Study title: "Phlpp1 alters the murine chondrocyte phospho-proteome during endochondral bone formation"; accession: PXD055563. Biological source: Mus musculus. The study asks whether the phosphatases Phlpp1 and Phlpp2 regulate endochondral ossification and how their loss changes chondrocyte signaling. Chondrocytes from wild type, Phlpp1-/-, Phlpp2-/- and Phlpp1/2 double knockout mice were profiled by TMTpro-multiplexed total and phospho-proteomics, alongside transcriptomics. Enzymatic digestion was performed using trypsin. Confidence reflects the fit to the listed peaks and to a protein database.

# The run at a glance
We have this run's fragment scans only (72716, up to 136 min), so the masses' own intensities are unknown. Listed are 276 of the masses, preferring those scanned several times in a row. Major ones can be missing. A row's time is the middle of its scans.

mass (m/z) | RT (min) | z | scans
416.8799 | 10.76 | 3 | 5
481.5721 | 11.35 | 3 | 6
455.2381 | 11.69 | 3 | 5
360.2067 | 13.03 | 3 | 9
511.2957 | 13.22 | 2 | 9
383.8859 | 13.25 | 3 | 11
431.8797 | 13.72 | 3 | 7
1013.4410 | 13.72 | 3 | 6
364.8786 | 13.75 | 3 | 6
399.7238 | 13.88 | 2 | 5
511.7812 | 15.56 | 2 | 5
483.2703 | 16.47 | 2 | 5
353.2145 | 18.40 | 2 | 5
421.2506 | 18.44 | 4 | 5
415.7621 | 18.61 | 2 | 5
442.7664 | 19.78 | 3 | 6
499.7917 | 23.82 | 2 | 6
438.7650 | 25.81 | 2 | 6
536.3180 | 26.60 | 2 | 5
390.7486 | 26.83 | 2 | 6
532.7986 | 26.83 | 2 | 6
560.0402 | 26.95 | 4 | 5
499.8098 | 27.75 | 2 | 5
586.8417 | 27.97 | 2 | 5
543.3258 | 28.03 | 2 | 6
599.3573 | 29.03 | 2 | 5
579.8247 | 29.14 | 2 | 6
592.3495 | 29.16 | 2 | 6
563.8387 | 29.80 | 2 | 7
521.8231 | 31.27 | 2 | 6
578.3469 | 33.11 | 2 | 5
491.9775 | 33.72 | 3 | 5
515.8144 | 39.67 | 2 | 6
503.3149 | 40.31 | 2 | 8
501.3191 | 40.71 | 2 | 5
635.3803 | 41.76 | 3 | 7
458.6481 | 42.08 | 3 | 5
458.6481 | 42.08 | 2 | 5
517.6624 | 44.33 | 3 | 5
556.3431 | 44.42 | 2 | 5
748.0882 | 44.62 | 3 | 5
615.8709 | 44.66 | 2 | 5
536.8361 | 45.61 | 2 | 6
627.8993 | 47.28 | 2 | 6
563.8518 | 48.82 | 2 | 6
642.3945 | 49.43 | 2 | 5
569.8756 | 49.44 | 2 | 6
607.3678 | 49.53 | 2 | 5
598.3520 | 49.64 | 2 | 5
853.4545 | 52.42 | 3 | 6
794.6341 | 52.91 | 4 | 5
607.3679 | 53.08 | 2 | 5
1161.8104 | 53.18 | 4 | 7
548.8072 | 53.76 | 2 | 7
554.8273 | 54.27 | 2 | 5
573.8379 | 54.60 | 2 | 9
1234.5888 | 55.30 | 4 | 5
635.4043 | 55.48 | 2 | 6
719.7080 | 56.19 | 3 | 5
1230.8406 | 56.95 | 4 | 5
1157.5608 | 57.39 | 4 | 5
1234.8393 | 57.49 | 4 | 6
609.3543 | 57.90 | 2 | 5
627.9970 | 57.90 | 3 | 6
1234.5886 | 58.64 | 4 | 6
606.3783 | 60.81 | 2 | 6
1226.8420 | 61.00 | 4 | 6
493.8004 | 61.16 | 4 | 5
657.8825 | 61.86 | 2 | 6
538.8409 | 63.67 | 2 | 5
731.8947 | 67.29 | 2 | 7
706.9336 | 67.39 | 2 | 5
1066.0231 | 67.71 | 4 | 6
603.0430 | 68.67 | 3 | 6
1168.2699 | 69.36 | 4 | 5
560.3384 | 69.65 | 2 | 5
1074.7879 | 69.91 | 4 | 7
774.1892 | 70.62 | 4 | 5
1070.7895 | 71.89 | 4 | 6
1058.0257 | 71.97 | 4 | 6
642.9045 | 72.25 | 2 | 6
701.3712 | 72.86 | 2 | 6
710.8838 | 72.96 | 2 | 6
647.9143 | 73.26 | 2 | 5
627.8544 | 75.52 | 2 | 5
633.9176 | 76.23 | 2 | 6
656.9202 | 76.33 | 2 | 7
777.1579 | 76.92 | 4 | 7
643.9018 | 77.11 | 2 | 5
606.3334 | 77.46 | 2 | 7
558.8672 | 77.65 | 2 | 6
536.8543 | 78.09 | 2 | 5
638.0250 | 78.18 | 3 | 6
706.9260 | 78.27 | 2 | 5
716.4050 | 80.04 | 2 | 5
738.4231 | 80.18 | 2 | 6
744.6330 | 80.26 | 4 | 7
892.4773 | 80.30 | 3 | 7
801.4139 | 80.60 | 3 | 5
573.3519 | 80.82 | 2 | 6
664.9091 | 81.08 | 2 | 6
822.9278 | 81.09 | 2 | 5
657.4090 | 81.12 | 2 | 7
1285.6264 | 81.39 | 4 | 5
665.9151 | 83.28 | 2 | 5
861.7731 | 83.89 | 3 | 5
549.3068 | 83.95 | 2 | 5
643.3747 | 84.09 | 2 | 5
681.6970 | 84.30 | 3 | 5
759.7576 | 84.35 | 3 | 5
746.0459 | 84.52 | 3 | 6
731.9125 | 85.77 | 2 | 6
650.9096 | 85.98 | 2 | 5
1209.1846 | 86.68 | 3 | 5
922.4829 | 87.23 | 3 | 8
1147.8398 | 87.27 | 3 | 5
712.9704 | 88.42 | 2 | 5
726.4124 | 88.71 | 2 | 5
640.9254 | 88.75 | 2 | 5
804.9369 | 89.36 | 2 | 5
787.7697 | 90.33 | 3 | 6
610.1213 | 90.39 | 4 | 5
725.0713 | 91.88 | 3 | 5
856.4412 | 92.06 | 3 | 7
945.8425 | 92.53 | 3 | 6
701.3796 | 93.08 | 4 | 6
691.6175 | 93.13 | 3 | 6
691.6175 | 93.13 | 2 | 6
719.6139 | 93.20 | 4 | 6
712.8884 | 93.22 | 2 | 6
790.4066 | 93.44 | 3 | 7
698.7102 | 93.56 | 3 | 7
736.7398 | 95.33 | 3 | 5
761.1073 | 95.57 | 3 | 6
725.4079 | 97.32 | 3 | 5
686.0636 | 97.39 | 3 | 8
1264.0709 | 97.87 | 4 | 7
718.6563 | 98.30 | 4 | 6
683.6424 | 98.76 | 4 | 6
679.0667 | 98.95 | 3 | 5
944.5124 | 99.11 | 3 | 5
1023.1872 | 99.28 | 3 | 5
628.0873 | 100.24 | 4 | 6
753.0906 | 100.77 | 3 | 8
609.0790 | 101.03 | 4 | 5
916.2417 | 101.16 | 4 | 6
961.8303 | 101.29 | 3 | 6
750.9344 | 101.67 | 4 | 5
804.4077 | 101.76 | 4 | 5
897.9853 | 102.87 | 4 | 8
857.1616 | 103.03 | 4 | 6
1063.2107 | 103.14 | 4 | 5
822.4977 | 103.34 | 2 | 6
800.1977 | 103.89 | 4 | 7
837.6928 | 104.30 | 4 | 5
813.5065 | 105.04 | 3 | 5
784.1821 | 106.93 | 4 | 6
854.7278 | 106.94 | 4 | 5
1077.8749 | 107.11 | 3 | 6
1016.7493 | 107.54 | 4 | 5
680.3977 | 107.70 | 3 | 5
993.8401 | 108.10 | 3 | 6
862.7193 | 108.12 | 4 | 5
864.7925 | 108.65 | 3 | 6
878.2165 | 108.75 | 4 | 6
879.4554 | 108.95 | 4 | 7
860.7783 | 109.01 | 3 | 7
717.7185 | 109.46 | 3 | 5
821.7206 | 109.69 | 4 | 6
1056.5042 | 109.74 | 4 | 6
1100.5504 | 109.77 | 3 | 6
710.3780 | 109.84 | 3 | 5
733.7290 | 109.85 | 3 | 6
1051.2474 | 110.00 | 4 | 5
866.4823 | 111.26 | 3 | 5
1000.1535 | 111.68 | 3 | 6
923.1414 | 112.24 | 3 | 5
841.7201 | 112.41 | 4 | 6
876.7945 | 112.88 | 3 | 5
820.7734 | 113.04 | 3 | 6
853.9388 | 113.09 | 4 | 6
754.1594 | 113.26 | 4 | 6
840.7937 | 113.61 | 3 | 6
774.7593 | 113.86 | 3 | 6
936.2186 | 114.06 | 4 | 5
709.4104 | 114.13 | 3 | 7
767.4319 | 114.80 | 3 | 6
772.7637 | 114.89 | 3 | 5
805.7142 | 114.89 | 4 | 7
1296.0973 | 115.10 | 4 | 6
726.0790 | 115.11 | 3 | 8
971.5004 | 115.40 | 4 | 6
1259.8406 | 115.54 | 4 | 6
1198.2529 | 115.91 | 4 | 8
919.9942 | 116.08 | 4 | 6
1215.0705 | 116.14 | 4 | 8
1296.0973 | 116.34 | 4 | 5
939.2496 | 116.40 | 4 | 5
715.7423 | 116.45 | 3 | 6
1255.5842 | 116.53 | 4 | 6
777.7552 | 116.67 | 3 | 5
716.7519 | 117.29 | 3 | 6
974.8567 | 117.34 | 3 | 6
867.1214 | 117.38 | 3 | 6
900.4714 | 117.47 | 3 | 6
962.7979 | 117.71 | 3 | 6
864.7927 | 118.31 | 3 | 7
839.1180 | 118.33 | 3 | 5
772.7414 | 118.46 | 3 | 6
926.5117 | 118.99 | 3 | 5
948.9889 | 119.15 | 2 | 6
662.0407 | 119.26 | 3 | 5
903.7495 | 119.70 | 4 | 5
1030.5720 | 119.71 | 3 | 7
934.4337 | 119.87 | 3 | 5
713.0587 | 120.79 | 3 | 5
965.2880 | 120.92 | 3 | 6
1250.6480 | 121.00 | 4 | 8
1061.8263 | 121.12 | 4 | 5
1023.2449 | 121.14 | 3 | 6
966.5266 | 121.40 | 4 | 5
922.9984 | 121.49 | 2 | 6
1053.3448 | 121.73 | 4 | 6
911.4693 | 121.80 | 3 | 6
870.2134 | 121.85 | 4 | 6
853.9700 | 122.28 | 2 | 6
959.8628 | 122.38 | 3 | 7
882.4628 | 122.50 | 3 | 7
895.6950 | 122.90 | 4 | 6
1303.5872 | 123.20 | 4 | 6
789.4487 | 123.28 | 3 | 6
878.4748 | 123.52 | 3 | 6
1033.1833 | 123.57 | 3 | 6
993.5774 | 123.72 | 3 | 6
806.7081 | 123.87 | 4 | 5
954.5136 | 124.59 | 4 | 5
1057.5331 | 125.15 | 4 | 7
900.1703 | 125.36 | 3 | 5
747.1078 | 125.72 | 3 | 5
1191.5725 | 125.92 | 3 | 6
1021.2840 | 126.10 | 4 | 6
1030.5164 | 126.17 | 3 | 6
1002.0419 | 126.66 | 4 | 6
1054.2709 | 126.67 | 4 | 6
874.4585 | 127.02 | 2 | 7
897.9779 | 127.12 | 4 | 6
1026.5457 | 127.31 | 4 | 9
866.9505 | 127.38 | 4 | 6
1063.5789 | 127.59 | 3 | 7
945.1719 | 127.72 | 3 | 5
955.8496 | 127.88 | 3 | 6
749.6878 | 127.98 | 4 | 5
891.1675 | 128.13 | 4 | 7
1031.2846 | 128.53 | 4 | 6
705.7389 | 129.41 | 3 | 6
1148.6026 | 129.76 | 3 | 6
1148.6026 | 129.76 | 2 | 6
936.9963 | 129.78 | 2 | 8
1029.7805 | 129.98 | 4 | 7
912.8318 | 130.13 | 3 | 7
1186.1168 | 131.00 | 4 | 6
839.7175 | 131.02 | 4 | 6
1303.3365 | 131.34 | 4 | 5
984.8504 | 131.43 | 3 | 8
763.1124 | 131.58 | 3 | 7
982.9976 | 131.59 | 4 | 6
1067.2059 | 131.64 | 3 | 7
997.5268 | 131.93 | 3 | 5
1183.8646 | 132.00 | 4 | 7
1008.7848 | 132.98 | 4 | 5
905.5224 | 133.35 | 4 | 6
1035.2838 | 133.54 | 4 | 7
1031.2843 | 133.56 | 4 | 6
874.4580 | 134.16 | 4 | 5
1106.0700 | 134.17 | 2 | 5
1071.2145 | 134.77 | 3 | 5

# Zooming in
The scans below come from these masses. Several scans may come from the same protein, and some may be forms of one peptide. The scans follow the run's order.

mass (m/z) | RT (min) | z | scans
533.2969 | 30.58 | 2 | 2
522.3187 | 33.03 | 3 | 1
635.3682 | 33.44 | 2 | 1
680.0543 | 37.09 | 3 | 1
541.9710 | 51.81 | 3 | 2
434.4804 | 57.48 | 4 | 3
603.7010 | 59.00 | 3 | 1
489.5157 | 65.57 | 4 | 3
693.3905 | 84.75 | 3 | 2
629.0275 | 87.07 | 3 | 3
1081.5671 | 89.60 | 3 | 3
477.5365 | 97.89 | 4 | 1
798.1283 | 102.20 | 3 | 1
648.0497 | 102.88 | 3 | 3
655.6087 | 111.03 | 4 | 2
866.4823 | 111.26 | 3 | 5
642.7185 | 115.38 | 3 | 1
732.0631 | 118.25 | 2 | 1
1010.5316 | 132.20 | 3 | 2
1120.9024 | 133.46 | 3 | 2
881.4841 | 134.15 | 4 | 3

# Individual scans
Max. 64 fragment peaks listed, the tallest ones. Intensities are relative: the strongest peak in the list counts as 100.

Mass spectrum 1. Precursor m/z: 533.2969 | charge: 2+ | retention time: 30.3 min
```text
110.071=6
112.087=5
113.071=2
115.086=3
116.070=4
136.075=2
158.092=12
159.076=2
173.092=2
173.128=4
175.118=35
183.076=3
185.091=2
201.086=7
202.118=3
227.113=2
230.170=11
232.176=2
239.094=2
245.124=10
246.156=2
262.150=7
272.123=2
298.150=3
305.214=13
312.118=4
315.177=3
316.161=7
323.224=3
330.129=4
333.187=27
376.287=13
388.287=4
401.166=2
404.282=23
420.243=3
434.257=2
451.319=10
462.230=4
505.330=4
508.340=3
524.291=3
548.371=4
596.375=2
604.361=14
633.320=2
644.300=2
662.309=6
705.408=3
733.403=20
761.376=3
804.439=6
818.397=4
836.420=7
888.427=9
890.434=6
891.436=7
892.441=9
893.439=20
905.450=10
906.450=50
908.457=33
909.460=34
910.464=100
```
Ions assigned:
175.118 y1 +R
262.150 y2 +S
333.187 y3 +A
462.230 y4 +E
662.309 y6 +EA
404.282 b1 +(+304.21)-V
604.361 b3 +EA
733.403 b4 +E
804.439 b5 +A
158.092 y1-NH3
245.124 y2-NH3
315.177 y3-H2O
316.161 y3-NH3
644.300 y6-H2O
376.287 a1
505.330 a2
705.408 a4
524.291 precursor-H2O(2+)
272.123 int. AEA
312.118 int. EAE-H2O
330.129 int. EAE
401.166 int. EAEA
112.087 imm R-NH3
305.214 cleaved tag
Peptide call: (+304.21)-VEAEASR
Assignment confidence: probable
Runners-up: n/a
From: NGFI-A-binding protein 2 (Nab2, Q61127)

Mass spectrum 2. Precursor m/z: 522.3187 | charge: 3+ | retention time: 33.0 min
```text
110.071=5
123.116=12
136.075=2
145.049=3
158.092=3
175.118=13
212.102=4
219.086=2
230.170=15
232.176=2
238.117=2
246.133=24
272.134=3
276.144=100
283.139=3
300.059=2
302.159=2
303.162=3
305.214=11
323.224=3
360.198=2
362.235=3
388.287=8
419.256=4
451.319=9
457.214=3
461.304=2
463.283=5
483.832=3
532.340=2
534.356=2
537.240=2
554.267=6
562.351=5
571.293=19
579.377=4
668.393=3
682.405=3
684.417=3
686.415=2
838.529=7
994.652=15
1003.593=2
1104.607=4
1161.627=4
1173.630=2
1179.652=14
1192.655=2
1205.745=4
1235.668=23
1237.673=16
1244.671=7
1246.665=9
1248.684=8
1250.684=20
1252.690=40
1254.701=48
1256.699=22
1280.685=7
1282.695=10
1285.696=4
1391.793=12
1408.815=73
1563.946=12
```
Ions assigned:
175.118 y1 +R
360.198 y3 +AN
571.293 y5 +PN
1003.593 y6 +K(+304.21)
362.235 b1 +(+304.21)-G
463.283 b2 +T
562.351 b3 +V
994.652 b4 +K(+304.21)
1205.745 b6 +PN
158.092 y1-NH3
272.134 y2-NH3
457.214 y4-NH3
554.267 y5-NH3
534.356 a3
305.214 cleaved tag
Peptide call: (+304.21)-GTVK(+304.21)PNANR
Assignment confidence: probable
Runners-up: n/a
From: Galectin-3 (Lgals3, P16110)

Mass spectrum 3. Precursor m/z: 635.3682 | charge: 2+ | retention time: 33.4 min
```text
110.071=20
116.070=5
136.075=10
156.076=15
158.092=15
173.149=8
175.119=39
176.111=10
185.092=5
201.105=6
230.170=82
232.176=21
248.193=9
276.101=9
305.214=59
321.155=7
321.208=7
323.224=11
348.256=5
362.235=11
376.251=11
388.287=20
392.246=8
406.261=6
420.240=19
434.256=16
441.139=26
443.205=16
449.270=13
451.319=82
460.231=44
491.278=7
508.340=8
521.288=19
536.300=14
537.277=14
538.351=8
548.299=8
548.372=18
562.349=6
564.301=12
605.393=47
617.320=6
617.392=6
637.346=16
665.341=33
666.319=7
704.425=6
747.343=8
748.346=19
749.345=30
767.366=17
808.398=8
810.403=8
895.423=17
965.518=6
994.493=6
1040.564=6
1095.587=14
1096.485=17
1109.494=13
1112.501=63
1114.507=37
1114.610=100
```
Ions assigned:
451.319 y1 +K(+304.21)
508.340 y2 +G
605.393 y3 +P
362.235 b1 +(+304.21)-G
449.270 b2 +S
536.300 b3 +S
665.341 b4 +E
637.346 a4
305.214 cleaved tag
Peptide call: (+304.21)-GSSEPGK(+304.21)
Assignment confidence: secure
Runners-up: n/a
From: Transcription factor Sp4 (Sp4, Q62445)

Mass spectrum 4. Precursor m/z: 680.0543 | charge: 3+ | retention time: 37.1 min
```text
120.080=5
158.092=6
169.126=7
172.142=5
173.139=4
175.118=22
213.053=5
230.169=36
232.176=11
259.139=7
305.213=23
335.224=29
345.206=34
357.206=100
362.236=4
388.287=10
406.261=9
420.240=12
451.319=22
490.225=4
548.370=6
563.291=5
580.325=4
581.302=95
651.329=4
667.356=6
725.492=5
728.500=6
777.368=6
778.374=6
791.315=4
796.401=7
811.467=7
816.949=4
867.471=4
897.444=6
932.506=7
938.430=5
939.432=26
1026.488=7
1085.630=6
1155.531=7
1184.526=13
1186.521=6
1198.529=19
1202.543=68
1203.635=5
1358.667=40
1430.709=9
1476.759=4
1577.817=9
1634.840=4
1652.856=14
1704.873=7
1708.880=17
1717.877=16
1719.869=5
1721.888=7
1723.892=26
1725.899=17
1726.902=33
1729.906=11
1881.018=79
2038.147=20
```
Ions assigned:
451.319 y1 +K(+304.21)
816.949 y9(2+)
406.261 b1 +(+304.21)-T
580.325 b3 +SS
667.356 b4 +S
796.401 b5 +E
897.444 b6 +T
1026.488 b7 +E
1155.531 b8 +E
2038.147 precursor
305.213 cleaved tag
Peptide call: (+304.21)-TSSSETEEK(+304.21)K(+304.21)
Assignment confidence: probable
Runners-up: n/a
From: CD2-associated protein (Cd2ap, Q9JLQ0)

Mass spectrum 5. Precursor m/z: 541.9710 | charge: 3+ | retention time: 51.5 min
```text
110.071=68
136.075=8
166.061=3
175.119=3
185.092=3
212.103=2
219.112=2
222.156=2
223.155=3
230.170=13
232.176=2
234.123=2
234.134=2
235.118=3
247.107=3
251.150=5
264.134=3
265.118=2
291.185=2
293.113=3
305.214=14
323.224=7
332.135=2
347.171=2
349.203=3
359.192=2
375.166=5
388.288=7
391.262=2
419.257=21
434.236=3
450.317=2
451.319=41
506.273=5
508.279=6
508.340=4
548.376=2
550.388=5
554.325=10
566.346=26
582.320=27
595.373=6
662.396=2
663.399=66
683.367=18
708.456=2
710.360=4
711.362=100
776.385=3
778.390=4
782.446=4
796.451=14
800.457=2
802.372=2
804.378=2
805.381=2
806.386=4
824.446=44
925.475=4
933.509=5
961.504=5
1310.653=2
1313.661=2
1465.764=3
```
Ions assigned:
451.319 y1 +K(+304.21)
566.346 y2 +D
663.399 y3 +P
800.457 y4 +H
419.257 b1 +(+304.21)-N
582.320 b2 +Y
711.362 b3 +E
824.446 b4 +L
961.504 b5 +H
782.446 y4-H2O
391.262 a1
554.325 a2
683.367 a3
796.451 a4
933.509 a5
223.155 int. LH-CO
235.118 int. HP
251.150 int. LH
265.118 int. YE-CO
293.113 int. YE
110.071 imm H
136.075 imm Y
305.214 cleaved tag
Peptide call: (+304.21)-NYELHPDK(+304.21)
Assignment confidence: secure
Runners-up: n/a
From: Cathepsin D (Ctsd, P18242)

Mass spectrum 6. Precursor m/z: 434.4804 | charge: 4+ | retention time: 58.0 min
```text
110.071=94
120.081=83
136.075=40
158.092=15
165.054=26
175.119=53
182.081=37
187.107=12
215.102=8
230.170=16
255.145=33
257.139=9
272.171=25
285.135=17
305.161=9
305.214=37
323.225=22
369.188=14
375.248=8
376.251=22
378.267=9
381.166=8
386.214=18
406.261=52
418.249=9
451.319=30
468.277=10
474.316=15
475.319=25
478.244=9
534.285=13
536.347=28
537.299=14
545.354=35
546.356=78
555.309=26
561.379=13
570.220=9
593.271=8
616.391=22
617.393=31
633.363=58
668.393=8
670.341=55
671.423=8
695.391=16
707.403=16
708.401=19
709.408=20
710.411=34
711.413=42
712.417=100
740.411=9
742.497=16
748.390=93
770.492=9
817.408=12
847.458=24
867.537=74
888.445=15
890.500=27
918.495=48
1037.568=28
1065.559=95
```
Ions assigned:
175.119 y1 +R
272.171 y2 +P
386.214 y3 +N
670.341 y5 +HF
817.408 y6 +F
888.445 y7 +A
633.363 b3 +(+304.21)-RGN(+0.98)
748.390 b4 +D
847.458 b5 +V
918.495 b6 +A
1065.559 b7 +F
158.092 y1-NH3
255.145 y2-NH3
369.188 y3-NH3
890.500 a6
1037.568 a7
110.071 imm H
120.081 imm F
305.214 cleaved tag
Peptide call: (+304.21)-RGN(+0.98)DVAFHFNPR
Assignment confidence: secure
Runners-up: n/a
From: Galectin-3 (Lgals3, P16110)

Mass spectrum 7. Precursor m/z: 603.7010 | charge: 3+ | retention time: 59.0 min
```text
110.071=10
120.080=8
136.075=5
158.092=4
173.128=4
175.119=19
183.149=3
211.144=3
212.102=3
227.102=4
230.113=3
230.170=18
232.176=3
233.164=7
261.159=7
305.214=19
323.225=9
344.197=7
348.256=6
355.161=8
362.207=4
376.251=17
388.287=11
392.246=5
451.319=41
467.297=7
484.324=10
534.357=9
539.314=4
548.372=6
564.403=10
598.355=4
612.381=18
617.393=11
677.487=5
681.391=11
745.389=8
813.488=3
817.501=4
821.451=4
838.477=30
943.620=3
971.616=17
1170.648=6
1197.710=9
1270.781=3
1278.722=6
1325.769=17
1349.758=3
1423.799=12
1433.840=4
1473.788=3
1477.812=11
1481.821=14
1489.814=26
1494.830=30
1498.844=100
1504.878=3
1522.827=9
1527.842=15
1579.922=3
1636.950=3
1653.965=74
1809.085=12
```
Ions assigned:
175.119 y1 +R
484.324 y4 +PLV
612.381 y5 +Q
838.477 y7 +PE
1270.781 y8 +K(+304.21)
1433.840 y9 +Y
376.251 b1 +(+304.21)-A
539.314 b2 +Y
971.616 b3 +K(+304.21)
1197.710 b5 +PE
1325.769 b6 +Q
158.092 y1-NH3
467.297 y4-NH3
362.207 y6-H2O(2+)
821.451 y7-NH3
348.256 a1
943.620 a3
1809.085 precursor
355.161 int. PEQ
136.075 imm Y
305.214 cleaved tag
Peptide call: (+304.21)-AYK(+304.21)PEQPLVR
Assignment confidence: secure
Runners-up: n/a
From: Lysyl oxidase homolog 2 (Loxl2, P58022)

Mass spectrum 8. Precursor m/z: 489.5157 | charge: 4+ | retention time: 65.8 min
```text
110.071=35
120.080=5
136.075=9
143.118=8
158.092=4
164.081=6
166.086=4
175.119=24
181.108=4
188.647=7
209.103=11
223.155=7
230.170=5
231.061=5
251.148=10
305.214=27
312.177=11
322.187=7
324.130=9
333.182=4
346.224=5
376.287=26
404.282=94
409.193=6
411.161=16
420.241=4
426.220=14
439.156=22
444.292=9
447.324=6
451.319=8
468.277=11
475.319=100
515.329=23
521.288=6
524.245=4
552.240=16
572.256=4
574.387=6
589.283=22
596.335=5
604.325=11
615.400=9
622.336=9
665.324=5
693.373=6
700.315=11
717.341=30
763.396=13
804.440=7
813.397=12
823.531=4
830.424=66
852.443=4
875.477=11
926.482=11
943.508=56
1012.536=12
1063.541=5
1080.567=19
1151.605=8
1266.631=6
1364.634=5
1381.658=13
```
Ions assigned:
175.119 y1 +R
312.177 y2 +H
426.220 y3 +N
589.283 y4 +Y
717.341 y5 +Q
830.424 y6 +L
943.508 y7 +L
1080.567 y8 +H
1151.605 y9 +A
1266.631 y10 +D
1381.658 y11 +N(+0.98)
404.282 b1 +(+304.21)-V
475.319 b2 +A
574.387 b3 +V
804.440 b5 +N(+0.98)D
875.477 b6 +A
1012.536 b7 +H
158.092 y1-NH3
409.193 y3-NH3
572.256 y4-NH3
700.315 y5-NH3
813.397 y6-NH3
926.482 y7-NH3
1063.541 y8-NH3
1364.634 y11-NH3
376.287 a1
447.324 a2
181.108 int. AH-CO
209.103 int. AH
223.155 int. HL-CO
231.061 int. N(+0.98)D
251.148 int. HL
322.187 int. AHL
324.130 int. DAH
439.156 int. N(+0.98)DAH
110.071 imm H
136.075 imm Y
305.214 cleaved tag
Peptide call: (+304.21)-VAVN(+0.98)DAHLLQYNHR
Assignment confidence: secure
Runners-up: n/a
From: Galectin-3 (Lgals3, P16110)

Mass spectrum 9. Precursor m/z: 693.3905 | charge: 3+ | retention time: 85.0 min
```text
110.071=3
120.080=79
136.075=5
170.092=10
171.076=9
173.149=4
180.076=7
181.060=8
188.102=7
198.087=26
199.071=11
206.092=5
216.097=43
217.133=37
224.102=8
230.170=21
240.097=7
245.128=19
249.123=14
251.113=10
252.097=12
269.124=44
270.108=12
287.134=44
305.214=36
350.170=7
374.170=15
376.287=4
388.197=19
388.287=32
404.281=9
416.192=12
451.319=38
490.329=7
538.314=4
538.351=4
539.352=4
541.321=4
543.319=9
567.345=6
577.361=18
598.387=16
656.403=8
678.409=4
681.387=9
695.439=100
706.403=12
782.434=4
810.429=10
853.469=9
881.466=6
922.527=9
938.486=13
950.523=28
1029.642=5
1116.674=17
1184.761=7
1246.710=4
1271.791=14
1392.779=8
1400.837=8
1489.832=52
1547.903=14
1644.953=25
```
Ions assigned:
451.319 y1 +K(+304.21)
598.387 y2 +F
695.439 y3 +P
1184.761 y5 +GK(+304.21)
1271.791 y6 +S
1400.837 y7 +E
1547.903 y8 +F
1644.953 y9 +P
216.097 b2 +QS
287.134 b3 +A
678.409 y3-NH3
198.087 b2-H2O
199.071 b2-NH3
269.124 b3-H2O
270.108 b3-NH3
416.192 b4-H2O
188.102 a2
217.133 int. FP-CO
245.128 int. FP
374.170 int. PFE
490.329 int. GK(+304.21)
577.361 int. SGK(+304.21)
706.403 int. ESGK(+304.21)
950.523 int. PFESGK(+304.21)
120.080 imm F
305.214 cleaved tag
Peptide call: QSAFPFESGK(+304.21)PFK(+304.21)
Assignment confidence: secure
Runners-up: n/a
From: Galectin-3 (Lgals3, P16110)

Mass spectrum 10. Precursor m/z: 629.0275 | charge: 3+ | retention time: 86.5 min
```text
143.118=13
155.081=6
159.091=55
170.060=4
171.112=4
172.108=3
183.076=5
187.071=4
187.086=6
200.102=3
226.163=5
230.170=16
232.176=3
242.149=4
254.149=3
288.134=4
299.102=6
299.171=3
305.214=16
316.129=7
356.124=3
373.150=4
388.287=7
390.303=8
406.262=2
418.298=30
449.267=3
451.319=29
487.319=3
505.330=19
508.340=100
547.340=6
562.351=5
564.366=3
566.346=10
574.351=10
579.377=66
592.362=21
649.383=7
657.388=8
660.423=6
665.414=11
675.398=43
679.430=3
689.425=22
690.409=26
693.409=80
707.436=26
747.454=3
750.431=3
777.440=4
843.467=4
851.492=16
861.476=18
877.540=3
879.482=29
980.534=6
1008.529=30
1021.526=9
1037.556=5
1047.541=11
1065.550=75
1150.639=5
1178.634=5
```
Ions assigned:
451.319 y1 +K(+304.21)
226.163 y1(2+)
508.340 y2 +G
579.377 y3 +A
707.436 y4 +Q
877.540 y6 +GI
418.298 b1 +(+304.21)-L
505.330 b2 +S
592.362 b3 +S
693.409 b4 +T
879.482 b5 +W
1008.529 b6 +E
1065.550 b7 +G
1178.634 b8 +I
562.351 y3-NH3
689.425 y4-H2O
690.409 y4-NH3
487.319 b2-H2O
574.351 b3-H2O
675.398 b4-H2O
861.476 b5-H2O
1047.541 b7-H2O
390.303 a1
564.366 a3
665.414 a4
851.492 a5
980.534 a6
1037.556 a7
1150.639 a8
143.118 int. GI-CO
171.112 int. GI
172.108 int. QA-CO
187.071 int. EG
200.102 int. QA
242.149 int. IQ
288.134 int. TW
299.171 int. GIQ
316.129 int. WE
373.150 int. WEG
159.091 imm W
305.214 cleaved tag
Peptide call: (+304.21)-LSSTWEGIQAGK(+304.21)
Assignment confidence: secure
Runners-up: n/a
From: Transaldolase (Taldo1, Q93092)

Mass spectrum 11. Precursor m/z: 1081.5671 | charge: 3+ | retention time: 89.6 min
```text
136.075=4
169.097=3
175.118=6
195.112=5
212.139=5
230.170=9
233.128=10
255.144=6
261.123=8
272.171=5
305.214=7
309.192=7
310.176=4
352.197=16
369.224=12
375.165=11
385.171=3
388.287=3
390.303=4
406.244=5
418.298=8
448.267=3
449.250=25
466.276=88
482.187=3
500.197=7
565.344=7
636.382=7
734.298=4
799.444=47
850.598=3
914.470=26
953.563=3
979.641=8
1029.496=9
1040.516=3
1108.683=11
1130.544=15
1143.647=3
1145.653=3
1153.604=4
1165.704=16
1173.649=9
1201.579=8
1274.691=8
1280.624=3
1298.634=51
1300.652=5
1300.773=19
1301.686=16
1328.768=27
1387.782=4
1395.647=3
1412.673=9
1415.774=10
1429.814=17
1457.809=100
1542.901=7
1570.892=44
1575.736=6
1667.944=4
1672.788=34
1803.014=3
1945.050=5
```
Ions assigned:
175.118 y1 +R
272.171 y2 +P
369.224 y3 +P
466.276 y4 +P
565.344 y5 +V
636.382 y6 +A
799.444 y7 +Y
914.470 y8 +D
1029.496 y9 +D
1130.544 y10 +T
1201.579 y11 +A
1298.634 y12 +P
1412.673 y13 +N
1575.736 y14 +Y
1672.788 y15 +P
418.298 b1 +(+304.21)-L
850.598 b2 +K(+304.21)
979.641 b3 +E
1108.683 b4 +E
1165.704 b5 +G
1328.768 b6 +Y
1457.809 b7 +E
1570.892 b8 +L
1667.944 b9 +P
1945.050 b11 +YN
255.144 y2-NH3
352.197 y3-NH3
448.267 y4-H2O
449.250 y4-NH3
1280.624 y12-H2O
1395.647 y13-NH3
390.303 a1
1300.773 a6
1429.814 a7
1542.901 a8
169.097 int. PA
195.112 int. PP
233.128 int. PY-CO
261.123 int. PY
375.165 int. PYN
385.171 int. PATD
500.197 int. PATDD
136.075 imm Y
305.214 cleaved tag
Peptide call: (+304.21)-LK(+304.21)EEGYELPYNPATDDYAVPPPR
Assignment confidence: secure
Runners-up: n/a
From: Docking protein 1 (Dok1, P97465)

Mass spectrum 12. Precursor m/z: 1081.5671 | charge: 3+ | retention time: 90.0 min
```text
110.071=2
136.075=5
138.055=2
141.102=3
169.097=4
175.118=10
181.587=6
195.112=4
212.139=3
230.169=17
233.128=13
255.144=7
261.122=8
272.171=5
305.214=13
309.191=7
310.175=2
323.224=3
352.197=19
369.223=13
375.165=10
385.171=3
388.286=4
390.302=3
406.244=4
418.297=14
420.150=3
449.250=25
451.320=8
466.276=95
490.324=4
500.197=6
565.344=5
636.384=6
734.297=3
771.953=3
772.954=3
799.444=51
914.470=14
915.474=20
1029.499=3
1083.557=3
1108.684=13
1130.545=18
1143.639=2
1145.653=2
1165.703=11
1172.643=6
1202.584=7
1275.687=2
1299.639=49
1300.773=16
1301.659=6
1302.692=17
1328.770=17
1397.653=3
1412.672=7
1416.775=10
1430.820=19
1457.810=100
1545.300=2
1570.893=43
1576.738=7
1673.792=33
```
Same precursor as scan 11 and at about the same time. Shared peaks include scan 11's y4, y5, y6, y7, y8, y9, y10 and y13.
Ions assigned:
175.118 y1 +R
272.171 y2 +P
369.223 y3 +P
466.276 y4 +P
565.344 y5 +V
636.384 y6 +A
799.444 y7 +Y
914.470 y8 +D
1029.499 y9 +D
1130.545 y10 +T
1412.672 y13 +NPA
418.297 b1 +(+304.21)-L
490.324 b3(2+) +K(+304.21)E
1108.684 b4 +E
1165.703 b5 +G
1328.770 b6 +Y
1457.810 b7 +E
1570.893 b8 +L
255.144 y2-NH3
352.197 y3-NH3
449.250 y4-NH3
390.302 a1
1300.773 a6
141.102 int. PA-CO
169.097 int. PA
195.112 int. PP
233.128 int. PY-CO
261.122 int. PY
375.165 int. PYN
385.171 int. PATD
500.197 int. PATDD
136.075 imm Y
305.214 cleaved tag
Peptide call: (+304.21)-LK(+304.21)EEGYELPYNPATDDYAVPPPR
Assignment confidence: secure
Runners-up: n/a
From: Docking protein 1 (Dok1, P97465)

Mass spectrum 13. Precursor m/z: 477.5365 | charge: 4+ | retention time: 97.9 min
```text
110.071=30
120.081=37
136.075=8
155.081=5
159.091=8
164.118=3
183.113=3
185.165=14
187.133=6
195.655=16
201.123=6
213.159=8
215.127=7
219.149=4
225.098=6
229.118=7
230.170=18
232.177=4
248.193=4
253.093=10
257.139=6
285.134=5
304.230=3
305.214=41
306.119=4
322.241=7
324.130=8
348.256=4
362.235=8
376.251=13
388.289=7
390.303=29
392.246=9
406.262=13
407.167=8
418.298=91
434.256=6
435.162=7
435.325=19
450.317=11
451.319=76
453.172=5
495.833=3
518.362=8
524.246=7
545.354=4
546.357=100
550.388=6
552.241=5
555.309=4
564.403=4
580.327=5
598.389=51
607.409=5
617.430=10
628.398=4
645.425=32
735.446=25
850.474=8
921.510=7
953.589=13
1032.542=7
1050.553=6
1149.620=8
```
Ions assigned:
451.319 y1 +K(+304.21)
598.389 y2 +F
735.446 y3 +H
850.474 y4 +D
921.510 y5 +A
1050.553 y6 +E
1149.620 y7 +V
418.298 b1 +(+304.21)-I
546.357 b2 +Q
645.425 b3 +V
1032.542 y6-H2O
628.398 b3-NH3
390.303 a1
518.362 a2
617.430 a3
185.165 int. VL-CO
201.123 int. VE-CO
213.159 int. VL
225.098 int. DH-CO
229.118 int. VE
253.093 int. DH
257.139 int. HF-CO
285.134 int. HF
324.130 int. ADH
453.172 int. EADH
110.071 imm H
120.081 imm F
305.214 cleaved tag
Peptide call: (+304.21)-IQVLVEADHFK(+304.21)
Assignment confidence: secure
Runners-up: n/a
From: Galectin-3 (Lgals3, P16110)

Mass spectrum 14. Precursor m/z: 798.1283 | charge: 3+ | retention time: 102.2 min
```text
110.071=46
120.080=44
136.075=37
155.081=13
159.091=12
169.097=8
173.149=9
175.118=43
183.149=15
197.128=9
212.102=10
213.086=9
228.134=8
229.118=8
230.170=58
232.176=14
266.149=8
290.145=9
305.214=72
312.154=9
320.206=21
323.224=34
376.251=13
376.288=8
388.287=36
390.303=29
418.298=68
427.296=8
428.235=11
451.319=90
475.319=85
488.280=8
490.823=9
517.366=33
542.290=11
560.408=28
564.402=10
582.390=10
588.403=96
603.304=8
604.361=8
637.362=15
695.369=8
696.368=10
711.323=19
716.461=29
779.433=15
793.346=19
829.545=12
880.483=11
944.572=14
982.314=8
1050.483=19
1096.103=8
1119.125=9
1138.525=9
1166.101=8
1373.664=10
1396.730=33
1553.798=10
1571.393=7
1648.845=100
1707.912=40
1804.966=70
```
Ions assigned: none made
Peptide call: none found

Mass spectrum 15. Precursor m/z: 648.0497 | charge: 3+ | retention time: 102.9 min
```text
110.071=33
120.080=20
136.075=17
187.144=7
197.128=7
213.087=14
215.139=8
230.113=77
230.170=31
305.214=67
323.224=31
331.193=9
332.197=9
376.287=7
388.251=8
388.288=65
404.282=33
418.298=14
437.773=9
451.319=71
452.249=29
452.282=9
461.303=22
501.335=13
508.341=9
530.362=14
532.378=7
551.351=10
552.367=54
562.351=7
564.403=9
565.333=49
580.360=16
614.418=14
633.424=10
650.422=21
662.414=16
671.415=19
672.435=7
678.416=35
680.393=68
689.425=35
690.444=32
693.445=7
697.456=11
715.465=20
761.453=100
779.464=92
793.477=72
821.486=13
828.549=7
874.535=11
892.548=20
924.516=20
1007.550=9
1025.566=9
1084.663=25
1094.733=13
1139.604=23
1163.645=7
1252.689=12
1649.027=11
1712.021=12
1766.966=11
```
Ions assigned:
230.113 y2 +PN
662.414 y3 +K(+304.21)
452.249 b1 +(+304.21)-M(+15.99)
565.333 b2 +L
678.416 b3 +I
779.464 b4 +T
892.548 b5 +I
213.087 y2-NH3
501.335 b2-CH4SO
614.418 b3-CH4SO
715.465 b4-CH4SO
761.453 b4-H2O
828.549 b5-CH4SO
874.535 b5-H2O
1163.645 b8-H2O
1649.027 b10-CH4SO
650.422 a3
633.424 int. TVK(+304.21)
690.444 int. GTVK(+304.21)
305.214 cleaved tag
Peptide call: (+304.21)-M(+15.99)LITIMGTVK(+304.21)PN
Assignment confidence: secure
Runners-up: n/a
From: Galectin-3 (Lgals3, P16110)

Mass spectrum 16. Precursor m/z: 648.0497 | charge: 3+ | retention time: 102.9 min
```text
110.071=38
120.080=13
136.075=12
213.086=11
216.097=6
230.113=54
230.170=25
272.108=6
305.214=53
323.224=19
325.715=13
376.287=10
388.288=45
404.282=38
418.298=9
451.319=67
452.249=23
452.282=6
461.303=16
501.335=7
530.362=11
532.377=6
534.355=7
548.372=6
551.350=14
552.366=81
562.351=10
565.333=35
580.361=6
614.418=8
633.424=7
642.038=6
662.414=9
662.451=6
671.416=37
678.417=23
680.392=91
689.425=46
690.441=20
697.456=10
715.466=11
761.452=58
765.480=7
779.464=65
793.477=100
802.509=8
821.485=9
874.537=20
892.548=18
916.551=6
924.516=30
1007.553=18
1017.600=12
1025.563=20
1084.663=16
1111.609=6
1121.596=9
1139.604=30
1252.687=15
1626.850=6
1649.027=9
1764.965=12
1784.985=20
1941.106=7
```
The same precursor as scan 15 and at about the same time. The peaks in common include that scan's b1, b2, b3, b4, b5, y2 and y3.
Ions assigned:
230.113 y2 +PN
662.414 y3 +K(+304.21)
452.249 b1 +(+304.21)-M(+15.99)
565.333 b2 +L
678.417 b3 +I
779.464 b4 +T
892.548 b5 +I
213.086 y2-NH3
501.335 b2-CH4SO
614.418 b3-CH4SO
715.466 b4-CH4SO
761.452 b4-H2O
874.537 b5-H2O
1649.027 b10-CH4SO
633.424 int. TVK(+304.21)
690.441 int. GTVK(+304.21)
305.214 cleaved tag
Peptide call: (+304.21)-M(+15.99)LITIMGTVK(+304.21)PN
Assignment confidence: probable
Runners-up: n/a
From: Galectin-3 (Lgals3, P16110)
Apparently also in the isolation window: (+304.21)-VFELMTNLHTK(+304.21), 3+, precursor 647.71. Ions: y1 451.319, b2 551.350, y2 552.366, b3 680.392, y3 689.425, b4 793.477, y4 802.509, y5 916.551, b5 924.516, y6 1017.600, b6 1025.563, b7 1139.604, b8 1252.687

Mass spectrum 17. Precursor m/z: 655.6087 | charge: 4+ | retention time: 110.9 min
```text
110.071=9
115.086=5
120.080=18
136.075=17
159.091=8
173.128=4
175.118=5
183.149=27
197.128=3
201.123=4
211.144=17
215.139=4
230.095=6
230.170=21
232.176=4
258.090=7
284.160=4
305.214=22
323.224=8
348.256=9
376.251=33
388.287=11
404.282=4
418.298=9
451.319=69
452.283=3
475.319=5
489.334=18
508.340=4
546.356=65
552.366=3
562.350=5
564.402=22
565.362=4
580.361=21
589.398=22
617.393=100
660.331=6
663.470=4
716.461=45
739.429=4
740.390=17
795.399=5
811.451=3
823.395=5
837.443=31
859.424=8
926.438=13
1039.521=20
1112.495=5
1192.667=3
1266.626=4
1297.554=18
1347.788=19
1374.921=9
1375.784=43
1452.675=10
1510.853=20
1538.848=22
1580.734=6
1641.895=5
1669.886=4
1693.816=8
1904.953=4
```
Ions assigned:
451.319 y1 +K(+304.21)
580.361 y2 +E
740.390 y3 +C(+57.02)
837.443 y4 +P
1452.675 y9
1580.734 y10 +Q
1693.816 y11 +I
376.251 b1 +(+304.21)-A
489.334 b2 +I
546.356 b3 +G
617.393 b4 +A
716.461 b5 +V
1375.784 b11
1538.848 b12 +Y
1669.886 b13 +M
562.350 y2-H2O
348.256 a1
589.398 a4
1347.788 a11
1510.853 a12
1641.895 a13
183.149 int. PL-CO
197.128 int. VP
211.144 int. PL
230.095 int. PC(+57.02)-CO
258.090 int. PC(+57.02)
452.283 int. PLIQ
660.331 int. PLIQGE(+21.98)
136.075 imm Y
305.214 cleaved tag
Peptide call: (+304.21)-AIGAVPLIQGEYMIPC(+57.02)EK(+304.21) and a sodium ion in place of a proton (+21.982 Da), position not fixed by the fragments
Assignment confidence: probable
Runners-up: n/a
From: Cathepsin D (Ctsd, P18242)

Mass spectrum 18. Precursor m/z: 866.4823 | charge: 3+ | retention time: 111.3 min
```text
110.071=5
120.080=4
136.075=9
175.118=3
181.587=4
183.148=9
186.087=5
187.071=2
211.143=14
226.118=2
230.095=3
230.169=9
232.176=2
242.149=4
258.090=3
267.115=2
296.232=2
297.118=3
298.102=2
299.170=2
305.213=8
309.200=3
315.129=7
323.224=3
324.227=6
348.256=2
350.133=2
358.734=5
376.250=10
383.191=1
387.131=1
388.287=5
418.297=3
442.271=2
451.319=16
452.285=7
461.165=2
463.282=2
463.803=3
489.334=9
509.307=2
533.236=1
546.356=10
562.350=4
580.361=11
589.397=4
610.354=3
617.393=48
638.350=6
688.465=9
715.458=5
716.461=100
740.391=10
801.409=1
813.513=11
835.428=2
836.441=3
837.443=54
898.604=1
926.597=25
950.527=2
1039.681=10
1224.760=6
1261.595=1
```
Relative to scan 17, the neutral mass is about 21.98 Da lighter. Shared peaks include scan 17's b2, b3, b4, b5, y1, y2, y3 and y4.
Ions assigned:
451.319 y1 +K(+304.21)
580.361 y2 +E
740.391 y3 +C(+57.02)
837.443 y4 +P
950.527 y5 +I
376.250 b1 +(+304.21)-A
489.334 b2 +I
546.356 b3 +G
617.393 b4 +A
716.461 b5 +V
813.513 b6 +P
926.597 b7 +L
1039.681 b8 +I
1224.760 b10 +QG
562.350 y2-H2O
348.256 a1
589.397 a4
688.465 a5
898.604 a7
183.148 int. PL-CO
186.087 int. QG
187.071 int. GE
211.143 int. PL
230.095 int. PC(+57.02)-CO
242.149 int. IQ
258.090 int. PC(+57.02)
297.118 int. QGE-H2O
299.170 int. IQG
315.129 int. QGE
324.227 int. PLI
350.133 int. GEY
387.131 int. PC(+57.02)E
452.285 int. PLIQ
509.307 int. PLIQG
638.350 int. PLIQGE
136.075 imm Y
305.213 cleaved tag
Peptide call: (+304.21)-AIGAVPLIQGEYMIPC(+57.02)EK(+304.21)
Assignment confidence: secure
Runners-up: n/a
From: Cathepsin D (Ctsd, P18242)

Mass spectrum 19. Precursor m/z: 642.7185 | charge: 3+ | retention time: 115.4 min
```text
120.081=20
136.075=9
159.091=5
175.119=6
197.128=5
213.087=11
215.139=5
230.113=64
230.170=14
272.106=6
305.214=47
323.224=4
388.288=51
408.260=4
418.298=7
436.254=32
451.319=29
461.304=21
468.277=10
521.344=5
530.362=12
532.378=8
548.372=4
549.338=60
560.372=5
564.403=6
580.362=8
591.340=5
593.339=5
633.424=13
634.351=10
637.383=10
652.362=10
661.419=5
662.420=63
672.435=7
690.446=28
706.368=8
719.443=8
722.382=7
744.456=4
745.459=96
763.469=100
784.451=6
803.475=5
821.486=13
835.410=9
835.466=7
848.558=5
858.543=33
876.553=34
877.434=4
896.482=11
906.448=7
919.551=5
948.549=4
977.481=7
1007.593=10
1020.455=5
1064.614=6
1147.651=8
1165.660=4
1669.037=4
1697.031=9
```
Against scan 15, the neutral mass is about 15.99 Da lighter. Shared peaks include that scan's y2. Shifted by that mass: scan 15's b1 to 436.254, b2 to 549.338, b3 to 662.420, b4 to 763.469, b5 to 876.553.
Ions assigned:
230.113 y2 +PN
919.551 y6
436.254 b1 +(+304.21)-M
549.338 b2 +L
662.420 b3 +I
763.469 b4 +T
876.553 b5 +I
1007.593 b6 +M
1064.614 b7 +G
1165.660 b8 +T
1697.031 b10 +VK(+304.21)
213.087 y2-NH3
744.456 y4-NH3
745.459 b4-H2O
858.543 b5-H2O
1147.651 b8-H2O
408.260 a1
521.344 a2
848.558 a5
1669.037 a10
197.128 int. IT-H2O
215.139 int. IT
530.362 int. K(+304.21)P
532.378 int. VK(+304.21)
633.424 int. TVK(+304.21)
690.446 int. GTVK(+304.21)
305.214 cleaved tag
Peptide call: (+304.21)-MLITIMGTVK(+304.21)PN
Assignment confidence: secure
Runners-up: n/a
From: Galectin-3 (Lgals3, P16110)

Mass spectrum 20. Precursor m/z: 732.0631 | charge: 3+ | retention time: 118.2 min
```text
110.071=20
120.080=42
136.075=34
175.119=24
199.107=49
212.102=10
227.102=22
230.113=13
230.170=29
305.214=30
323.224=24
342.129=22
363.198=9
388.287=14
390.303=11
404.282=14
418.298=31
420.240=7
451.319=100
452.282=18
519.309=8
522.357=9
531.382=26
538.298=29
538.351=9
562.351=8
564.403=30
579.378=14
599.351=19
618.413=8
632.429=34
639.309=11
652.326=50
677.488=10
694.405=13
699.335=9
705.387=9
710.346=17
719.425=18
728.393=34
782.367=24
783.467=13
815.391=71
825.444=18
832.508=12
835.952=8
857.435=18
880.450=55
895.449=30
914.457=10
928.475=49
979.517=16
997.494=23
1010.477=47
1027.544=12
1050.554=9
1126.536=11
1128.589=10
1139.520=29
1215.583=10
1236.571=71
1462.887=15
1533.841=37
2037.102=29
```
Ions assigned:
451.319 y1 +K(+304.21)
579.378 y2 +Q
694.405 y3 +D
825.444 y4 +M
652.326 b3 +(+304.21)-TMD
815.391 b4 +Y
928.475 b5 +L
1027.544 b6 +V
1128.589 b7 +T
562.351 y2-NH3
136.075 imm Y
305.214 cleaved tag
Peptide call: (+304.21)-TMDYLVTQIMDQK(+304.21)
Assignment confidence: secure
Runners-up: n/a
From: Germinal-center associated nuclear protein (Mcm3ap, Q9WUU9)

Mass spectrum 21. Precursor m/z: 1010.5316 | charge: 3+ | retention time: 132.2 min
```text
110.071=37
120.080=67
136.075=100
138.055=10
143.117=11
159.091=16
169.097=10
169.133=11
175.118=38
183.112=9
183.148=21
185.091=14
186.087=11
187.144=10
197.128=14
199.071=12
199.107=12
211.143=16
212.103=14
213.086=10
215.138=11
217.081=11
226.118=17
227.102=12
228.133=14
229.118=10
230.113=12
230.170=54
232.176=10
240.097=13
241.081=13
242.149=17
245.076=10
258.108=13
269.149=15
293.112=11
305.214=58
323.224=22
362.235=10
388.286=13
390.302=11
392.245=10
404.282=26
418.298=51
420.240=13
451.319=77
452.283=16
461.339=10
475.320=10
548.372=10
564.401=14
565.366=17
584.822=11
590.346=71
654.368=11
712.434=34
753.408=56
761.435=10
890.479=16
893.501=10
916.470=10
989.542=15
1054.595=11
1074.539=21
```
Ions assigned: none made
Peptide call: unassigned

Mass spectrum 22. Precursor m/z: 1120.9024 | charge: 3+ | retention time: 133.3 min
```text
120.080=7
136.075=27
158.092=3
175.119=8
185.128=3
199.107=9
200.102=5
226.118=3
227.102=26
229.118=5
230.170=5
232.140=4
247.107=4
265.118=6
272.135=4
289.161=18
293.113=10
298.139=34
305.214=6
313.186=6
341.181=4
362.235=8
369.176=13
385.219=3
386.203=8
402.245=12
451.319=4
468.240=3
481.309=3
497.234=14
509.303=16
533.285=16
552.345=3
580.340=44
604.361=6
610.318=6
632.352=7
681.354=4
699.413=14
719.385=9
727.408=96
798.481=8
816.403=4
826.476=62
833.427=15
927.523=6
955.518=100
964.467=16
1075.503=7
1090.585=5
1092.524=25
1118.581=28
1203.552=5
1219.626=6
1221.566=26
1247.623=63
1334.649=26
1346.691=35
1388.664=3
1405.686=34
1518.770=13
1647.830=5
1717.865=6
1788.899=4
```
Ions assigned:
175.119 y1 +R
232.140 y2 +G
289.161 y3 +G
402.245 y4 +L
533.285 y5 +M
632.352 y6 +V
719.385 y7 +S
833.427 y8 +N
964.467 y9 +M
1092.524 y10 +Q
1221.566 y11 +E
1334.649 y12 +L
1405.686 y13 +A
1518.770 y14 +L
1717.865 y16 +AQ
1788.899 y17 +A
362.235 b1 +(+304.21)-G
509.303 b2 +F
580.340 b3 +A
727.408 b4 +F
826.476 b5 +V
955.518 b6 +E
1118.581 b7 +Y
1247.623 b8 +E
1346.691 b9 +V
158.092 y1-NH3
272.135 y3-NH3
385.219 y4-NH3
816.403 y8-NH3
1075.503 y10-NH3
1203.552 y11-H2O
1388.664 y13-NH3
481.309 a2
552.345 a3
699.413 a4
798.481 a5
927.523 a6
1090.585 a7
1219.626 a8
185.128 int. LA
199.107 int. PE-CO
200.102 int. AQ
227.102 int. PE
229.118 int. VE
265.118 int. EY-CO
293.113 int. EY
298.139 int. PEA
313.186 int. AQL
369.176 int. PEAA
497.234 int. PEAAQ
610.318 int. PEAAQL
120.080 imm F
136.075 imm Y
305.214 cleaved tag
Peptide call: (+304.21)-GFAFVEYEVPEAAQLALEQMNSVMLGGR
Assignment confidence: secure
Runners-up: n/a
From: Poly(U)-binding-splicing factor PUF60 (Puf60, Q3UEB3)

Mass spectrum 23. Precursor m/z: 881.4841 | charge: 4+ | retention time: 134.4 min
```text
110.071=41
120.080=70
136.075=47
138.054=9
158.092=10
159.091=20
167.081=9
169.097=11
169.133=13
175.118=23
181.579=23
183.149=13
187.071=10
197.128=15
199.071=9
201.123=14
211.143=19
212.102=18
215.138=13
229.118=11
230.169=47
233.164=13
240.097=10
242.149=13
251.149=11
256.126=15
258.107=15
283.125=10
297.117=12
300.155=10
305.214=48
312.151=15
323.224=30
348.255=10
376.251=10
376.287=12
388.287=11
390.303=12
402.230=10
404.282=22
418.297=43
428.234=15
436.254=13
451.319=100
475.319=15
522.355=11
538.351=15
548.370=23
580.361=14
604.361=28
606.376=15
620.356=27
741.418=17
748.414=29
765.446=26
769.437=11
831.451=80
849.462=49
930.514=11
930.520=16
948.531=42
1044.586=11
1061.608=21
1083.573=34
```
Ions assigned: none made
Peptide call: unassigned

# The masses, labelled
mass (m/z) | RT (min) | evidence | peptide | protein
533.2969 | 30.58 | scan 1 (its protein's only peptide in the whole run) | (+304.21)-VEAEASR | Nab2 (rests on one peptide)
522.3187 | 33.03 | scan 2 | (+304.21)-GTVK(+304.21)PNANR | Lgals3
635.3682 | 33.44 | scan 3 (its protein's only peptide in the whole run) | (+304.21)-GSSEPGK(+304.21) | Sp4 (rests on one peptide)
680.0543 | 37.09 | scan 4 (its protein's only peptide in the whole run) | (+304.21)-TSSSETEEK(+304.21)K(+304.21) | Cd2ap (rests on one peptide)
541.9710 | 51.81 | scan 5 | (+304.21)-NYELHPDK(+304.21) | Ctsd
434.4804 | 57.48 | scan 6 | (+304.21)-RGN(+0.98)DVAFHFNPR | Lgals3
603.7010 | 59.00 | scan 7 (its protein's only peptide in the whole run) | (+304.21)-AYK(+304.21)PEQPLVR | Loxl2 (rests on one peptide)
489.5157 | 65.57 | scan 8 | (+304.21)-VAVN(+0.98)DAHLLQYNHR | Lgals3
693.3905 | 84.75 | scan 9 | QSAFPFESGK(+304.21)PFK(+304.21) | Lgals3
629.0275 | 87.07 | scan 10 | (+304.21)-LSSTWEGIQAGK(+304.21) | Taldo1
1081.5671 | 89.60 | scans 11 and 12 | (+304.21)-LK(+304.21)EEGYELPYNPATDDYAVPPPR | Dok1
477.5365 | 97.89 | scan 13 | (+304.21)-IQVLVEADHFK(+304.21) | Lgals3
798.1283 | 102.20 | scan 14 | unassigned | -
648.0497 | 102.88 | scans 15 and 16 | (+304.21)-M(+15.99)LITIMGTVK(+304.21)PN | Lgals3
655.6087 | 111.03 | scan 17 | (+304.21)-AIGAVPLIQGEYMIPC(+57.02)EK(+304.21) and a sodium ion in place of a proton (+21.982 Da), position not fixed by the fragments | Ctsd
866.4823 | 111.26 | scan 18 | (+304.21)-AIGAVPLIQGEYMIPC(+57.02)EK(+304.21) | Ctsd
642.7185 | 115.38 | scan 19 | (+304.21)-MLITIMGTVK(+304.21)PN | Lgals3
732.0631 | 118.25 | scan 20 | (+304.21)-TMDYLVTQIMDQK(+304.21) | Mcm3ap
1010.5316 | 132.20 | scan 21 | unassigned | -
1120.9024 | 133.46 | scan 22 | (+304.21)-GFAFVEYEVPEAAQLALEQMNSVMLGGR | Puf60
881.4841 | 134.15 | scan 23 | unassigned | -

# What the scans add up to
- Scans 2, 6, 8, 9, 13, 15, 16 and 19: 6 peptides of Galectin-3 (Lgals3, P16110). These scans cover residues 144-158, 165-176 and 201-238 of its 264 residues.
- Scans 5, 17 and 18: 2 peptides of Cathepsin D (Ctsd, P18242). These scans cover residues 312-329 and 344-351 of its 410 residues.